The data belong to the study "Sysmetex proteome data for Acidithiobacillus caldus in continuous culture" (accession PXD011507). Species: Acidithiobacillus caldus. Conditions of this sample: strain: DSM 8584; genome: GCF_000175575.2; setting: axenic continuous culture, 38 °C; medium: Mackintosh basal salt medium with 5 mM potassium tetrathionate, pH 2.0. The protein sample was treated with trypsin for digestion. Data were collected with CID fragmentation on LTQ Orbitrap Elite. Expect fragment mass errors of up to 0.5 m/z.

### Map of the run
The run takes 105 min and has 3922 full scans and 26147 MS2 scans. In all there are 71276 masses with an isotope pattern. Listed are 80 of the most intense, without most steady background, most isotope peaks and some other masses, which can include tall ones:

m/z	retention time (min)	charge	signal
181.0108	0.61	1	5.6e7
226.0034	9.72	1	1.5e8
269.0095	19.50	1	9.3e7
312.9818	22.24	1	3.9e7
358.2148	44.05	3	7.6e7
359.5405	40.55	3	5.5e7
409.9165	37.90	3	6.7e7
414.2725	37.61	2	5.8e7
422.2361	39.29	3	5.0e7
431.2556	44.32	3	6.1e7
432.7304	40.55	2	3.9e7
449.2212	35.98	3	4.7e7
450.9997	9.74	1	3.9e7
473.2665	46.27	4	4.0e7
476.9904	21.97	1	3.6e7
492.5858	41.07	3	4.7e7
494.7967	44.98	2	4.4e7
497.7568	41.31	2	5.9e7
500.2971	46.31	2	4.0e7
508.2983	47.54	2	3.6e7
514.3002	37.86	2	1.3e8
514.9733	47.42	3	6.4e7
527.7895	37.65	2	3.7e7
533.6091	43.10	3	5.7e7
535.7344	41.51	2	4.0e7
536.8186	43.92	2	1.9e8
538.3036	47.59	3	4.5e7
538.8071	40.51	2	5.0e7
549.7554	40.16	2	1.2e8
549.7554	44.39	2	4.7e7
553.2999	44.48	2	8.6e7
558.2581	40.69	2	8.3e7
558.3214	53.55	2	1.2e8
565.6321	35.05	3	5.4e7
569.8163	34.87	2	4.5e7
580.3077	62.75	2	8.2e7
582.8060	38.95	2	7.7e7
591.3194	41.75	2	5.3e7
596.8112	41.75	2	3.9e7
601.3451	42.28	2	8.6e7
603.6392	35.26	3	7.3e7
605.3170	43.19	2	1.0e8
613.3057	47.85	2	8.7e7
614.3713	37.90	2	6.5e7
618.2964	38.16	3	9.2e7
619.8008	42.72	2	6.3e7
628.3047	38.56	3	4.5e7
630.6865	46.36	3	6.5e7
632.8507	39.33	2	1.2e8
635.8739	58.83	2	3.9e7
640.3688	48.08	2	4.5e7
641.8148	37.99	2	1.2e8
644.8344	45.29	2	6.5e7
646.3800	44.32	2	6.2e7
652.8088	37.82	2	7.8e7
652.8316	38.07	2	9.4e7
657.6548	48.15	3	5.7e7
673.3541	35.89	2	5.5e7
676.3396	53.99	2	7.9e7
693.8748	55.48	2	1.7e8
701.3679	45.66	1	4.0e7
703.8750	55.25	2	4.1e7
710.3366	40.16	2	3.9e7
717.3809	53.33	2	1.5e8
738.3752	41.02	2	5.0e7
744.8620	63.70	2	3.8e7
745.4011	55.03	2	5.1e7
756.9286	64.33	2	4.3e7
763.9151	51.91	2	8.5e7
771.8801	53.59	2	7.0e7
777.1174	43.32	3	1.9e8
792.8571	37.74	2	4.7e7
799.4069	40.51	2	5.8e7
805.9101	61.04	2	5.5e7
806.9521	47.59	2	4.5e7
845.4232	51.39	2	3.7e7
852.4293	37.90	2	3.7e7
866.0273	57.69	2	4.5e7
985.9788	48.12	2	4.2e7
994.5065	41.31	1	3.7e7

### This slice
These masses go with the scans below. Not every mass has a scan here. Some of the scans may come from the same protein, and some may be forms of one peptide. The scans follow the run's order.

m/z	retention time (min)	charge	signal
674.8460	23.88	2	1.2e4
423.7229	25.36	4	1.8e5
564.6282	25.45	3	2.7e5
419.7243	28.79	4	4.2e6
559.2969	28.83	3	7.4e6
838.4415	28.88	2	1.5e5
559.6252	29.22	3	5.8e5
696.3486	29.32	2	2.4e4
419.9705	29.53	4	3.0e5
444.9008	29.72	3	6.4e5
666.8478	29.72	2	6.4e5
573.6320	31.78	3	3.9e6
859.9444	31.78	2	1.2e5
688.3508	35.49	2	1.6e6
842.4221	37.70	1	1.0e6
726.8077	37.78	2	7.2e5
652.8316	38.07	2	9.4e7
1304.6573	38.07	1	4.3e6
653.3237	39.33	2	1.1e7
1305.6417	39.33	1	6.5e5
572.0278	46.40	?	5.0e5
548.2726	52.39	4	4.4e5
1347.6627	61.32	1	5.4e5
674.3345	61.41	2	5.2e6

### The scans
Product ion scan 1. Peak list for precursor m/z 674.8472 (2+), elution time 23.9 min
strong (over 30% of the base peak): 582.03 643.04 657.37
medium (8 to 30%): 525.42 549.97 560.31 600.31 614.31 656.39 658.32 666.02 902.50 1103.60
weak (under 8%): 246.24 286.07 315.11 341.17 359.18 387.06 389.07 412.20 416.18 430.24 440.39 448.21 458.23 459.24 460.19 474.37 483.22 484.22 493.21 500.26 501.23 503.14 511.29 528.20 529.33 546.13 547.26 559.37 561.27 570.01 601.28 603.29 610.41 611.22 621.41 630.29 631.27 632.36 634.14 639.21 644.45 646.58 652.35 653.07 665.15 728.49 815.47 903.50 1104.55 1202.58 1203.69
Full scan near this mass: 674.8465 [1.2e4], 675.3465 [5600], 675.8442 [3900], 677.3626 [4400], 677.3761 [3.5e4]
Shortlist:
#1 GELM(+15.99)SSKPQEVK: confident, 99%
Ion assignments: {"246.24": "y2", "525.42": "y9^2", "582.03": "y10^2", "600.31": "y5", "601.28": "y5 isotope", "603.29": "b6-H2O", "621.41": "b6", "666.02": "precursor-H2O^2", "728.49": "y6", "815.47": "y7", "902.50": "y8", "903.50": "y8 isotope", "1103.60": "b10", "1104.55": "b10 isotope", "1202.58": "b11", "1203.69": "b11 isotope"}

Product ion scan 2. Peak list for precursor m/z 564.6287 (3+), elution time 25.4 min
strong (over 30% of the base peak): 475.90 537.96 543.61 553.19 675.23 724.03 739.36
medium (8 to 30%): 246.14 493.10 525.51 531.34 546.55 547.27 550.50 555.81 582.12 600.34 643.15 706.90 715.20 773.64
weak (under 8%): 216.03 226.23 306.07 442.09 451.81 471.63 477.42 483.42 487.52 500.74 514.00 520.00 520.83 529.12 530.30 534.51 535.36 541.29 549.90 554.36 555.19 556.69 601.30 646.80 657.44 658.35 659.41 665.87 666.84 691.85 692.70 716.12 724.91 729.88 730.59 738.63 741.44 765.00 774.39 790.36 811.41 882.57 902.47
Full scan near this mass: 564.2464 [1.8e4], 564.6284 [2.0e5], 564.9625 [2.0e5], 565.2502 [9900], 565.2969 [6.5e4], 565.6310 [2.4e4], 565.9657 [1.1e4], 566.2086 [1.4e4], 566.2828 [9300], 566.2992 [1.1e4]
Relative to scan 1, the neutral mass is about 343.18 Da heavier. Recurring here: that scan's y2, y5, y8, y9^2 and y10^2.
Shortlist:
#1 TNKGELM(+15.99)SSKPQEVK: confident, 99%
Ion assignments: {"216.03": "b2", "246.14": "y2", "451.81": "y8^2", "493.10": "y13^3", "525.51": "y9^2", "531.34": "y14^3", "537.96": "b10-H2O^2", "546.55": "b10^2", "582.12": "y10^2", "600.34": "y5", "601.30": "y5 isotope", "643.15": "b6", "675.23": "y12^2", "715.20": "b13-H2O^2 or b13-NH3^2", "724.03": "b13^2", "739.36": "y13^2", "773.64": "b14^2", "790.36": "b7", "902.47": "y8"}

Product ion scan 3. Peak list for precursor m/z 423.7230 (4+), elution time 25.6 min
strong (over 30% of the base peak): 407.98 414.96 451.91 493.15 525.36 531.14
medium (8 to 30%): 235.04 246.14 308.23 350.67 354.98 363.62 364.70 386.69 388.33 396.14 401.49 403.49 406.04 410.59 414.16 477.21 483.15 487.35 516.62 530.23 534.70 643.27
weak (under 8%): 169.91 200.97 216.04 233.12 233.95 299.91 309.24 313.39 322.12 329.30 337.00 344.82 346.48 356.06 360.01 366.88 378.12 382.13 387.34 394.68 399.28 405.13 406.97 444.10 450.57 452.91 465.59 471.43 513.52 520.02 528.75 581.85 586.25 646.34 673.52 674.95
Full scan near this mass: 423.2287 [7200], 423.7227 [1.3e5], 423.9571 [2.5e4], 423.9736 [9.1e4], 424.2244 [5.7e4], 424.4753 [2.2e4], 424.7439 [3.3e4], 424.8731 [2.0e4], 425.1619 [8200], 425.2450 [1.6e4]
The same neutral mass as scan 2, at another charge and at about the same time. The peaks in common include scan 2's b6, y2, y8^2, y9^2, y10^2, y12^2, y13^3 and y14^3.
Shortlist:
#1 TNKGELM(+15.99)SSKPQEVK: confident, 99%
Ion assignments: {"216.04": "b2", "246.14": "y2", "350.67": "y9^3", "386.69": "b7-H2O^2", "388.33": "y10^3", "396.14": "b7^2", "407.98": "y7^2", "451.91": "y8^2", "483.15": "b13^3 or b9^2", "493.15": "y13^3", "525.36": "y9^2", "530.23": "b5", "531.14": "y14^3", "581.85": "y10^2", "643.27": "b6", "646.34": "y11^2", "674.95": "y12^2"}

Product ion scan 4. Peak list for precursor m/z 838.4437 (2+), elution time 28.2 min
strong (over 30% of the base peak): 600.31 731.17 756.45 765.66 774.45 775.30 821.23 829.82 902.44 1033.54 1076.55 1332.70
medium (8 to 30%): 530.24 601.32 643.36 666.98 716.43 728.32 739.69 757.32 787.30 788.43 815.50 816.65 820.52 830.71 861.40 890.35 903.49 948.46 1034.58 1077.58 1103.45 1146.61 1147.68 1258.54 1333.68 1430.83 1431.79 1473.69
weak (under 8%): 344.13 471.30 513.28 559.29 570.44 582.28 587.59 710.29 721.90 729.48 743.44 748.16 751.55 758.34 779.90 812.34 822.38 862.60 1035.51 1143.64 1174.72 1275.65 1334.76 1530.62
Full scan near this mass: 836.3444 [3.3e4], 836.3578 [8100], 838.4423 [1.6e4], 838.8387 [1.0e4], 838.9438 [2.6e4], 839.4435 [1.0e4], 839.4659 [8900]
Against scan 3, the neutral mass is about 15.99 Da lighter. The peaks in common include scan 3's b5 and b6. Moved by the same mass, divided by the ion's charge: scan 3's y12^2 to 666.98.
Shortlist:
#1 TNKGELMSSKPQEVK: confident, 99%
Ion assignments: {"344.13": "b3", "513.28": "b5-NH3", "530.24": "b5", "582.28": "y5-H2O", "600.31": "y5", "601.32": "y5 isotope", "643.36": "b6", "666.98": "y12^2", "721.90": "y13-H2O^2", "728.32": "y6", "729.48": "y6 isotope", "731.17": "y13^2", "756.45": "b7-H2O or b14-H2O^2", "765.66": "b14^2", "774.45": "b7", "815.50": "y7", "829.82": "precursor-H2O^2", "861.40": "b8", "902.44": "y8", "903.49": "y8 isotope", "948.46": "b9", "1033.54": "y9", "1034.58": "y9 isotope", "1076.55": "b10", "1077.58": "b10 isotope", "1146.61": "y10", "1147.68": "y10 isotope", "1258.54": "y11-NH3", "1275.65": "y11", "1332.70": "y12", "1333.68": "y12 isotope", "1430.83": "b13", "1431.79": "b13 isotope"}

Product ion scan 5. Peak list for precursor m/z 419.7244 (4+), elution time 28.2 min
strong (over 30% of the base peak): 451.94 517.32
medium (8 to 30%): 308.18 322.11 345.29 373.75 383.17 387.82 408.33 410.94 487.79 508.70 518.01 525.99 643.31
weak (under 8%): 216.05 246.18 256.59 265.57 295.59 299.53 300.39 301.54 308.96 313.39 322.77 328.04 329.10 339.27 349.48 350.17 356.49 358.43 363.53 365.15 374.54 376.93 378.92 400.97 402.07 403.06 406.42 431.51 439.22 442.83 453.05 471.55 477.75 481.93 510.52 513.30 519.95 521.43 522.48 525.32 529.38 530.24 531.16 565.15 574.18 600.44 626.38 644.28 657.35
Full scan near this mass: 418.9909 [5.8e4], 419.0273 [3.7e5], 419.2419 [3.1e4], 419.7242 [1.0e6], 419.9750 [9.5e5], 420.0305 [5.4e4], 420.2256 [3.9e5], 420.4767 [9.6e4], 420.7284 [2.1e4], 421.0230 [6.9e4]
Relative to scan 3, the neutral mass is about 15.99 Da lighter. The peaks in common include that scan's b5, b6, y2, y7^2 and y8^2. Moved by the same mass, divided by the ion's charge: that scan's b7^2 to 387.82, y9^2 to 517.32, y9^3 to 345.29, y13^3 to 487.79, y14^3 to 525.99.
Shortlist:
#1 TNKGELMSSKPQEVK: confident, 99%
Ion assignments: {"246.18": "y2", "322.11": "b6^2", "345.29": "y9^3", "383.17": "b4-H2O or y10^3", "387.82": "b7^2", "408.33": "y7^2", "451.94": "y8^2", "487.79": "y13^3", "517.32": "y9^2", "525.99": "y14^3", "530.24": "b5", "531.16": "b5 isotope", "643.31": "b6", "644.28": "b6 isotope"}

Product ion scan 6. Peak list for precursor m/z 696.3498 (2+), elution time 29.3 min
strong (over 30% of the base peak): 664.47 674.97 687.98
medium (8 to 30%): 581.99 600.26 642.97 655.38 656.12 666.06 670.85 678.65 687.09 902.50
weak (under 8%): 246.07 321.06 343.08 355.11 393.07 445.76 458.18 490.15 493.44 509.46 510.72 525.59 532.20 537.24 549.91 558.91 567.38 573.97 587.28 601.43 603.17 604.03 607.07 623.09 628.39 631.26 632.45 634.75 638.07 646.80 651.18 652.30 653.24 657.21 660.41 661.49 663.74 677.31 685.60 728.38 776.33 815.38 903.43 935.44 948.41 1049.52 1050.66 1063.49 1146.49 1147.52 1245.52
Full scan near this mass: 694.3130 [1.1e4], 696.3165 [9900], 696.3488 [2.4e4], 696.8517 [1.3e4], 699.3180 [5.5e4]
Compared with scan 1, this peptide measures about 43.01 Da heavier. Shared peaks include scan 1's y2, y5, y6, y7, y8 and y10^2. Moved by the same mass: that scan's b10 to 1146.49, b11 to 1245.52.
Shortlist:
#1 (+43.01)-GELM(+15.99)SSKPQEVK: fairly confident, 85%
#2 something unlisted: doubtful, 15%
Ion assignments: {"246.07": "y2", "343.08": "b3", "490.15": "b4", "581.99": "y10^2", "600.26": "y5", "601.43": "y5 isotope", "687.09": "precursor-H2O^2", "728.38": "y6", "815.38": "y7", "902.50": "y8", "903.43": "y8 isotope", "1049.52": "y9", "1050.66": "y9 isotope", "1146.49": "b10", "1147.52": "b10 isotope", "1245.52": "b11"}

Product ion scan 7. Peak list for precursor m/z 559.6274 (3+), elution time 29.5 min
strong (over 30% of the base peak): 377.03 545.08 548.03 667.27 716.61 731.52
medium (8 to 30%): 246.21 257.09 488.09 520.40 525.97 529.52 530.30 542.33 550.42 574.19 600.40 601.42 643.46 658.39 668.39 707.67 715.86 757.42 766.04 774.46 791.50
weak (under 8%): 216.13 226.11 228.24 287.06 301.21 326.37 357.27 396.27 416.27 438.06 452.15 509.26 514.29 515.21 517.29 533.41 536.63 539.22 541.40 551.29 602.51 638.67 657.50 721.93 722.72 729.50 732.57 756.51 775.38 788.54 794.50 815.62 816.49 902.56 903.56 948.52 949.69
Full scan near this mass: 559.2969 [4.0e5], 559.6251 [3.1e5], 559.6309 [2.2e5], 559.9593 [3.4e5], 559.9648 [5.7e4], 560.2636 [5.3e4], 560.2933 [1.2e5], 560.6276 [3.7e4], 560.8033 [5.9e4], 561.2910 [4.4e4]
Relative to scan 4, the neutral mass is about 0.99 Da heavier. Shared peaks include scan 4's b5, b6, b7, b9, b14^2, y12^2 and y13^2.
Shortlist:
#1 TNKGELMSSKPQ(+0.98)EVK: fairly confident, 95%
Ion assignments: {"216.13": "b2", "228.24": "y2-H2O", "246.21": "y2", "357.27": "y3-H2O", "488.09": "y13^3", "525.97": "y14^3", "530.30": "b5", "574.19": "y10^2", "601.42": "y5", "602.51": "y5 isotope", "643.46": "b6", "658.39": "y12-H2O^2", "667.27": "y12^2", "716.61": "b13^2", "729.50": "y6", "731.52": "y13^2", "766.04": "b14^2", "774.46": "b7", "775.38": "b7 isotope", "788.54": "y14^2", "816.49": "y7", "903.56": "y8", "948.52": "b9"}

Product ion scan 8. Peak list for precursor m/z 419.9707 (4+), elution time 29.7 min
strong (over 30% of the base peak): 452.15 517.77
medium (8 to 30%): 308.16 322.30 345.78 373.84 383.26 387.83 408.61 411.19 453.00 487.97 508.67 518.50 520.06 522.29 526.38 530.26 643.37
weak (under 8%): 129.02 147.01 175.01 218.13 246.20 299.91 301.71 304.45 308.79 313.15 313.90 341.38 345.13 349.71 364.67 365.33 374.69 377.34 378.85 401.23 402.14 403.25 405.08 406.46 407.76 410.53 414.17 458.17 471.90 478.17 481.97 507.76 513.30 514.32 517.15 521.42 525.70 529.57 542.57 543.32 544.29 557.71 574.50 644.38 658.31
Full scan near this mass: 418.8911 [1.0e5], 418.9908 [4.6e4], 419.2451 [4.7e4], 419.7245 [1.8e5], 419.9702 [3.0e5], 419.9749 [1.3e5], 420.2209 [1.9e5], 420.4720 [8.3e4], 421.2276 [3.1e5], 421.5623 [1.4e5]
Same neutral mass as scan 7, at another charge and at about the same time. The peaks in common include that scan's b5, b6, y2 and y13^3.
Shortlist:
#1 TNKGELMSSKPQ(+0.98)EVK: fairly confident, 90%
Ion assignments: {"246.20": "y2", "322.30": "b6^2", "345.78": "y9^3", "383.26": "b4-H2O or y10^3", "387.83": "b7^2", "401.23": "b4", "408.61": "y7^2", "452.15": "y8^2", "487.97": "y13^3", "517.77": "y9^2", "530.26": "b5", "643.37": "b6", "644.38": "b6 isotope"}

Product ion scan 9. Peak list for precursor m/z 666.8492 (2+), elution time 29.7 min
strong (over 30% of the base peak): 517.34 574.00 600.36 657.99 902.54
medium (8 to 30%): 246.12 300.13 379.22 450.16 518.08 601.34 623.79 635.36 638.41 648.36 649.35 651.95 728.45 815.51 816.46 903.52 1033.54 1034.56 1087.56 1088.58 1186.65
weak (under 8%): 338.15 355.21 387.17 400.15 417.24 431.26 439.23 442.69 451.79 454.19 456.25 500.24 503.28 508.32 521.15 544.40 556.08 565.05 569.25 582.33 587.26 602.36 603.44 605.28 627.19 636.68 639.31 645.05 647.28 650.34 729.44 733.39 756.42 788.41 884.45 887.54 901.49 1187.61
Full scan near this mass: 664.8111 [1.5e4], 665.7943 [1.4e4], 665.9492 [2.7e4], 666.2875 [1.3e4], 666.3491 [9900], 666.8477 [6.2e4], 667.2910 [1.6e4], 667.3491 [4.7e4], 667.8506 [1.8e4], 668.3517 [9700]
Against scan 1, this peptide measures about 16.00 Da lighter. Recurring here: that scan's y2, y5, y6, y7 and y8. Moved by the same mass, divided by the ion's charge: scan 1's b6 to 605.28, b10 to 1087.56, b11 to 1186.65, y9^2 to 517.34, y10^2 to 574.00.
Shortlist:
#1 GELMSSKPQEVK: confident, 99%
Ion assignments: {"246.12": "y2", "300.13": "b3", "431.26": "b4", "451.79": "y8^2", "500.24": "b5-H2O", "503.28": "y4", "517.34": "y9^2", "574.00": "y10^2", "582.33": "y5-H2O", "587.26": "b6-H2O", "600.36": "y5", "601.34": "y5 isotope", "605.28": "b6", "638.41": "y11^2", "657.99": "precursor-H2O^2", "728.45": "y6", "729.44": "y6 isotope", "733.39": "b7", "815.51": "y7", "816.46": "y7 isotope", "884.45": "y8-H2O", "902.54": "y8", "903.52": "y8 isotope", "1033.54": "y9", "1034.56": "y9 isotope", "1087.56": "b10", "1088.58": "b10 isotope", "1186.65": "b11", "1187.61": "b11 isotope"}

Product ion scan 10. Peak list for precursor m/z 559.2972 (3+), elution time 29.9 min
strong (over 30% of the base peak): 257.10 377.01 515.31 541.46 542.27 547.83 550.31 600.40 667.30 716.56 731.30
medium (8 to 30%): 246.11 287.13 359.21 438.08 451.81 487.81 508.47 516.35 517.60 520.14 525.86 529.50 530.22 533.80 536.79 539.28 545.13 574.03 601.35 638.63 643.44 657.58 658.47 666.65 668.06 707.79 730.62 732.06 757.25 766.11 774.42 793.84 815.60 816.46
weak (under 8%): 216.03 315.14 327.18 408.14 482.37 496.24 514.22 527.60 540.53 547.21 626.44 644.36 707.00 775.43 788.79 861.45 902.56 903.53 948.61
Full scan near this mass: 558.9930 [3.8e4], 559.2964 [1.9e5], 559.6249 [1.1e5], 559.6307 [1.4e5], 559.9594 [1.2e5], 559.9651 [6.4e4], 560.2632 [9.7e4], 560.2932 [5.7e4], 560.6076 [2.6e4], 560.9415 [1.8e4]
The same neutral mass as scan 5, at another charge, but 2 min later. Recurring here: scan 5's b5, b6, y2, y7^2, y8^2, y13^3 and y14^3.
Shortlist:
#1 TNKGELMSSKPQEVK: confident, 99%
Ion assignments: {"216.03": "b2", "246.11": "y2", "327.18": "b3-NH3", "408.14": "y7^2", "451.81": "y8^2", "487.81": "y13^3", "508.47": "y9-H2O^2", "525.86": "y14^3", "530.22": "b5", "574.03": "y10^2", "600.40": "y5", "626.44": "b6-NH3", "638.63": "y11^2", "643.44": "b6", "644.36": "b6 isotope", "667.30": "y12^2", "707.00": "b13-H2O^2", "731.30": "y13^2", "774.42": "b7", "775.43": "b7 isotope", "815.60": "y7", "861.45": "b8", "902.56": "y8", "903.53": "y8 isotope", "948.61": "b9"}

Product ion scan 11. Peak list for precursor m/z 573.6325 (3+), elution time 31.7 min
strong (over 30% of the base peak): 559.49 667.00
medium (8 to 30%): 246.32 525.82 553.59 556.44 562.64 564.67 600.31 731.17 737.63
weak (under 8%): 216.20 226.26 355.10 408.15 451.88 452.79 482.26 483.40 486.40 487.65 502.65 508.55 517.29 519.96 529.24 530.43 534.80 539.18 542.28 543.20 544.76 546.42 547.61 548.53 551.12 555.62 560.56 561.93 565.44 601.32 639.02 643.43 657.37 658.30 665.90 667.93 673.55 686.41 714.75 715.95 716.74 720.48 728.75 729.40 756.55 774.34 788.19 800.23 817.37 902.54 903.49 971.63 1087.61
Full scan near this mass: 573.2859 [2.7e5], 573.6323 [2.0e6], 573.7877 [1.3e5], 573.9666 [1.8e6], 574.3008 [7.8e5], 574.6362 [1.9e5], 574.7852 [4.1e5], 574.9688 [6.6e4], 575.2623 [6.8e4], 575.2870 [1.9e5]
Compared with scan 4, the neutral mass is about 43.00 Da heavier. Shared peaks include that scan's y5, y8, y12^2 and y13^2. Shifted by that mass: scan 4's b6 to 686.41.
Shortlist:
#1 (+43.01)-TNKGELMSSKPQEVK: fairly confident, 85%
#2 something unlisted: doubtful, 15%
Ion assignments: {"246.32": "y2", "451.88": "y8^2", "517.29": "y9^2", "525.82": "y14^3", "556.44": "b5-NH3", "600.31": "y5", "601.32": "y5 isotope", "667.00": "y12^2", "686.41": "b6", "731.17": "y13^2", "737.63": "b13^2", "788.19": "y14^2", "902.54": "y8", "903.49": "y8 isotope"}

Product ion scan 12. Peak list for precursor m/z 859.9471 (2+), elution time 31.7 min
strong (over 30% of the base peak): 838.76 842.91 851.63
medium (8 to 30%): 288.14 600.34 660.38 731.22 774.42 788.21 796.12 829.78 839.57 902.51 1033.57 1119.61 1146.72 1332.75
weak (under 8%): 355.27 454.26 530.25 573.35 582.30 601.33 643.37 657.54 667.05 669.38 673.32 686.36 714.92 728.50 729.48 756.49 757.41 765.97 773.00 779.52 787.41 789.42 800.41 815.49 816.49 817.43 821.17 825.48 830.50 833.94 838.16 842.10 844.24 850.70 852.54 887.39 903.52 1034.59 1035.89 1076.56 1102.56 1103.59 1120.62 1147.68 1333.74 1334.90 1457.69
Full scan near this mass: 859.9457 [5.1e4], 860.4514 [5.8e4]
The same neutral mass as scan 11, in a different charge state and at about the same time. Recurring here: that scan's b6, y5, y8, y12^2, y13^2 and y14^2.
Shortlist:
#1 (+43.01)-TNKGELMSSKPQEVK: fairly confident, 85%
#2 something unlisted: doubtful, 15%
Ion assignments: {"573.35": "b5", "582.30": "y5-H2O", "600.34": "y5", "601.33": "y5 isotope", "667.05": "y12^2", "669.38": "b6-NH3", "686.36": "b6", "728.50": "y6", "729.48": "y6 isotope", "731.22": "y13^2", "788.21": "y14^2", "800.41": "b7-NH3", "815.49": "y7", "816.49": "y7 isotope", "817.43": "b7", "887.39": "b8-NH3", "902.51": "y8", "903.52": "y8 isotope", "1033.57": "y9", "1034.59": "y9 isotope", "1102.56": "b10-NH3", "1103.59": "b10-NH3 isotope", "1119.61": "b10", "1120.62": "b10 isotope", "1146.72": "y10", "1147.68": "y10 isotope", "1332.75": "y12", "1333.74": "y12 isotope"}

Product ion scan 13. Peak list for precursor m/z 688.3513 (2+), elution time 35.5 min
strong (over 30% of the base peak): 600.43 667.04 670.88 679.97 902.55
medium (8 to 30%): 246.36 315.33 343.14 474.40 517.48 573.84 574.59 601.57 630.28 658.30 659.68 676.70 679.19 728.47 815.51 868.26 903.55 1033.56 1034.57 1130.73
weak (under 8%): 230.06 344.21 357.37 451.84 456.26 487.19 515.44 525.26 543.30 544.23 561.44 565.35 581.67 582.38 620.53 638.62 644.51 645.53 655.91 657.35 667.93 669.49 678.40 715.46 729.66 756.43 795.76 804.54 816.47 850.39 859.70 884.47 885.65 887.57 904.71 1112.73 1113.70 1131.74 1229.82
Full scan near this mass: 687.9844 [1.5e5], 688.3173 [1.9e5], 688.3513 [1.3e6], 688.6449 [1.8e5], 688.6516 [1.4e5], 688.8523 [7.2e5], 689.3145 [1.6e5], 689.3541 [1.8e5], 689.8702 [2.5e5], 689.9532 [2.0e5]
Against scan 6, the neutral mass is about 16.00 Da lighter. Shared peaks include scan 6's b3, y2, y5, y6, y7 and y8. Moved by the same mass, divided by the ion's charge: that scan's b4 to 474.40, y9 to 1033.56, y10^2 to 573.84.
Shortlist:
#1 (+43.01)-GELMSSKPQEVK: fairly confident, 85%
#2 something unlisted: doubtful, 15%
Ion assignments: {"230.06": "b2", "246.36": "y2", "315.33": "a3", "343.14": "b3", "451.84": "y8^2", "456.26": "b4-H2O", "474.40": "b4", "517.48": "y9^2", "543.30": "b5-H2O", "573.84": "y10^2", "582.38": "y5-H2O", "600.43": "y5", "601.57": "y5 isotope", "630.28": "b6-H2O", "679.19": "precursor-H2O^2", "728.47": "y6", "729.66": "y6 isotope", "815.51": "y7", "816.47": "y7 isotope", "884.47": "y8-H2O", "902.55": "y8", "903.55": "y8 isotope", "1033.56": "y9", "1034.57": "y9 isotope"}

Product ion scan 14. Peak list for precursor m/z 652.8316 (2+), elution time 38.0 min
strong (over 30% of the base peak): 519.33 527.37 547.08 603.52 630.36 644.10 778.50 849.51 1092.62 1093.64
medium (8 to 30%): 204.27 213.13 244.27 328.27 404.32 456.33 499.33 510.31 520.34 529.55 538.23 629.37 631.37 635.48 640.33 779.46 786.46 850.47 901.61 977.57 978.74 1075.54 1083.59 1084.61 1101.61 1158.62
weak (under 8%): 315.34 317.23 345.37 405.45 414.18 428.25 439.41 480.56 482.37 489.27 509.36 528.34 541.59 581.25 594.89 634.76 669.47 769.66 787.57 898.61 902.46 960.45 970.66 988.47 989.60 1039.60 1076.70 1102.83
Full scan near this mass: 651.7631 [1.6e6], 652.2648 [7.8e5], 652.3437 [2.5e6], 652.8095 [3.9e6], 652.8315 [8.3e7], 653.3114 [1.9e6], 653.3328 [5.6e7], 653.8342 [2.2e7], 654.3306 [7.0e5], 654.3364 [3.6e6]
Shortlist:
#1 VLDQAMQDSIGK: confident, 99%
Ion assignments: {"204.27": "y2", "213.13": "b2", "317.23": "y3", "328.27": "b3", "404.32": "y4", "405.45": "y4 isotope", "428.25": "a4", "439.41": "b4-NH3", "456.33": "b4", "489.27": "y9^2", "499.33": "a5", "509.36": "b5-H2O", "510.31": "b5-NH3", "519.33": "y5", "520.34": "y5 isotope", "527.37": "b5", "528.34": "b5 isotope", "547.08": "y10^2", "603.52": "y11^2", "629.37": "y6-H2O", "630.36": "y6-NH3 or a6", "640.33": "b6-H2O", "644.10": "precursor-H2O^2", "778.50": "y7", "779.46": "y7 isotope", "786.46": "b7", "787.57": "b7 isotope", "849.51": "y8", "850.47": "y8 isotope", "901.61": "b8", "902.46": "b8 isotope", "977.57": "y9", "978.74": "y9 isotope", "988.47": "b9", "989.60": "b9 isotope", "1075.54": "y10-NH3", "1076.70": "y10-NH3 isotope", "1083.59": "b10-H2O", "1092.62": "y10", "1093.64": "y10 isotope", "1101.61": "b10", "1158.62": "b11"}

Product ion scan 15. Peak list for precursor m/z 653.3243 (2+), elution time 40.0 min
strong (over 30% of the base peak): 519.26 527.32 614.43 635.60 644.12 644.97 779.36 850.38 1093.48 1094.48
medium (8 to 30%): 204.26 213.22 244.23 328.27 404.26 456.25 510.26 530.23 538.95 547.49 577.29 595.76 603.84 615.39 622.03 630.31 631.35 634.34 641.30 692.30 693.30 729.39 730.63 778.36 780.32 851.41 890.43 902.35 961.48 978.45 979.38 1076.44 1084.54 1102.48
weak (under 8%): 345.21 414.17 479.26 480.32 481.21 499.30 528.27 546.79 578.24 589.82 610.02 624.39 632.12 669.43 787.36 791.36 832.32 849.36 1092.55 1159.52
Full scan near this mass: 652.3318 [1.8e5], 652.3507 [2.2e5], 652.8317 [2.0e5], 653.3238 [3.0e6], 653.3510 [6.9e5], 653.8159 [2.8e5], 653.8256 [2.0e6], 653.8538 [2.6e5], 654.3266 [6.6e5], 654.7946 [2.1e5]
Compared with scan 14, the neutral mass is about 0.99 Da heavier. Recurring here: that scan's b3, b4, b5, y2, y4, y5, y10^2 and y11^2.
Shortlist:
#1 VLDQAMQ(+0.98)DSIGK: confident, 98%
Ion assignments: {"204.26": "y2", "213.22": "b2", "328.27": "b3", "404.26": "y4", "456.25": "b4", "499.30": "a5", "510.26": "b5-NH3", "519.26": "y5", "527.32": "b5", "528.27": "b5 isotope", "547.49": "y10^2", "603.84": "y11^2", "630.31": "y6-H2O or a6", "641.30": "b6-NH3", "644.12": "precursor-H2O^2", "779.36": "y7", "780.32": "y7 isotope", "787.36": "b7", "832.32": "y8-H2O", "850.38": "y8", "851.41": "y8 isotope", "902.35": "b8", "961.48": "y9-NH3 or a9", "978.45": "y9", "979.38": "y9 isotope", "1076.44": "y10-NH3", "1084.54": "b10-H2O", "1093.48": "y10", "1094.48": "y10 isotope", "1102.48": "b10", "1159.52": "b11"}

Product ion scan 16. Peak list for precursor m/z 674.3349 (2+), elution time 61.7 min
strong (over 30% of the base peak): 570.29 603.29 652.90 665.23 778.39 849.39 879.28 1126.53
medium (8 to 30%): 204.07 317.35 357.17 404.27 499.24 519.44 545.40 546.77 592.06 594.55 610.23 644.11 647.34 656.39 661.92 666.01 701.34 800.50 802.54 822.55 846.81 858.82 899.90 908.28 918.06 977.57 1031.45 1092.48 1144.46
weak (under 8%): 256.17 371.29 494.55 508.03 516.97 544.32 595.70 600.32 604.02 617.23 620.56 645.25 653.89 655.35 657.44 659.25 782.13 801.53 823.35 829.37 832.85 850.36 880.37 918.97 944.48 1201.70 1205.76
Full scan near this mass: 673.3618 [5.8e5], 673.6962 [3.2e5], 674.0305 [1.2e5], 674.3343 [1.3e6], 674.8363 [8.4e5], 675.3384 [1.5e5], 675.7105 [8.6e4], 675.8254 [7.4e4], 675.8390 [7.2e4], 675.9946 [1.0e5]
Compared with scan 14, the neutral mass is about 43.01 Da heavier. The peaks in common include that scan's y4, y5, y7, y8, y9, y10, y10^2 and y11^2. Shifted by that mass: scan 14's b2 to 256.17, b3 to 371.29, b4 to 499.24, b5 to 570.29, b7 to 829.37.
Shortlist:
#1 (+43.01)-VLDQAMQDSIGK: fairly confident, 90%
Ion assignments: {"204.07": "y2", "256.17": "b2", "317.35": "y3", "371.29": "b3", "404.27": "y4", "499.24": "b4", "519.44": "y5", "546.77": "y10^2", "570.29": "b5", "603.29": "y11^2", "647.34": "y6", "665.23": "precursor-H2O^2", "701.34": "b6", "778.39": "y7", "829.37": "b7", "849.39": "y8", "850.36": "y8 isotope", "944.48": "b8", "977.57": "y9", "1031.45": "b9", "1092.48": "y10", "1126.53": "b10-H2O", "1144.46": "b10", "1201.70": "b11"}

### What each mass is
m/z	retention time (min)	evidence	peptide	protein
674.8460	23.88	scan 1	GELM(+15.99)SSKPQEVK	Thiosulfate oxidation carrier protein SoxY (A0A1E7YLW5)
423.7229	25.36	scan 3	TNKGELM(+15.99)SSKPQEVK	Thiosulfate oxidation carrier protein SoxY (A0A1E7YLW5)
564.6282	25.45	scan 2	TNKGELM(+15.99)SSKPQEVK	Thiosulfate oxidation carrier protein SoxY (A0A1E7YLW5)
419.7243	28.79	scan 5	TNKGELMSSKPQEVK	Thiosulfate oxidation carrier protein SoxY (A0A1E7YLW5)
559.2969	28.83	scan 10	TNKGELMSSKPQEVK	Thiosulfate oxidation carrier protein SoxY (A0A1E7YLW5)
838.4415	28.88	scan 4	TNKGELMSSKPQEVK	Thiosulfate oxidation carrier protein SoxY (A0A1E7YLW5)
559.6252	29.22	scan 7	TNKGELMSSKPQ(+0.98)EVK	Thiosulfate oxidation carrier protein SoxY (A0A1E7YLW5)
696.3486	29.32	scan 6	(+43.01)-GELM(+15.99)SSKPQEVK	Thiosulfate oxidation carrier protein SoxY (A0A1E7YLW5)
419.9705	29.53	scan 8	TNKGELMSSKPQ(+0.98)EVK	Thiosulfate oxidation carrier protein SoxY (A0A1E7YLW5)
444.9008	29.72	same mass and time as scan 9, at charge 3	GELMSSKPQEVK	Thiosulfate oxidation carrier protein SoxY (A0A1E7YLW5)
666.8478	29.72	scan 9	GELMSSKPQEVK	Thiosulfate oxidation carrier protein SoxY (A0A1E7YLW5)
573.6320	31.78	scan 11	(+43.01)-TNKGELMSSKPQEVK	Thiosulfate oxidation carrier protein SoxY (A0A1E7YLW5)
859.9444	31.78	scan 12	(+43.01)-TNKGELMSSKPQEVK	Thiosulfate oxidation carrier protein SoxY (A0A1E7YLW5)
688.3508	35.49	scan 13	(+43.01)-GELMSSKPQEVK	Thiosulfate oxidation carrier protein SoxY (A0A1E7YLW5)
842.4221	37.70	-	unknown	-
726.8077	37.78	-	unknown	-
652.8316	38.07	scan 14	VLDQAMQDSIGK	Thiosulfate oxidation carrier protein SoxY (A0A1E7YLW5)
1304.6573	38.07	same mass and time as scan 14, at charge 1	VLDQAMQDSIGK	Thiosulfate oxidation carrier protein SoxY (A0A1E7YLW5)
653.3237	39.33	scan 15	VLDQAMQ(+0.98)DSIGK	Thiosulfate oxidation carrier protein SoxY (A0A1E7YLW5)
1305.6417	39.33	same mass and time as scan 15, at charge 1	VLDQAMQ(+0.98)DSIGK	Thiosulfate oxidation carrier protein SoxY (A0A1E7YLW5)
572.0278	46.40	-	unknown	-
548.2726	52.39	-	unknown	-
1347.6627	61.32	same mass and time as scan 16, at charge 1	(+43.01)-VLDQAMQDSIGK	Thiosulfate oxidation carrier protein SoxY (A0A1E7YLW5)
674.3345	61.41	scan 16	(+43.01)-VLDQAMQDSIGK	Thiosulfate oxidation carrier protein SoxY (A0A1E7YLW5)

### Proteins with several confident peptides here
- Scans 1, 2, 3, 4, 5, 6, 7, 8, 9, 10, 11, 12, 13, 14, 15 and 16: 3 peptides of Thiosulfate oxidation carrier protein SoxY (BAE27_09465, A0A1E7YLW5). These scans cover residues 45-56 and 142-156 of its 164 residues.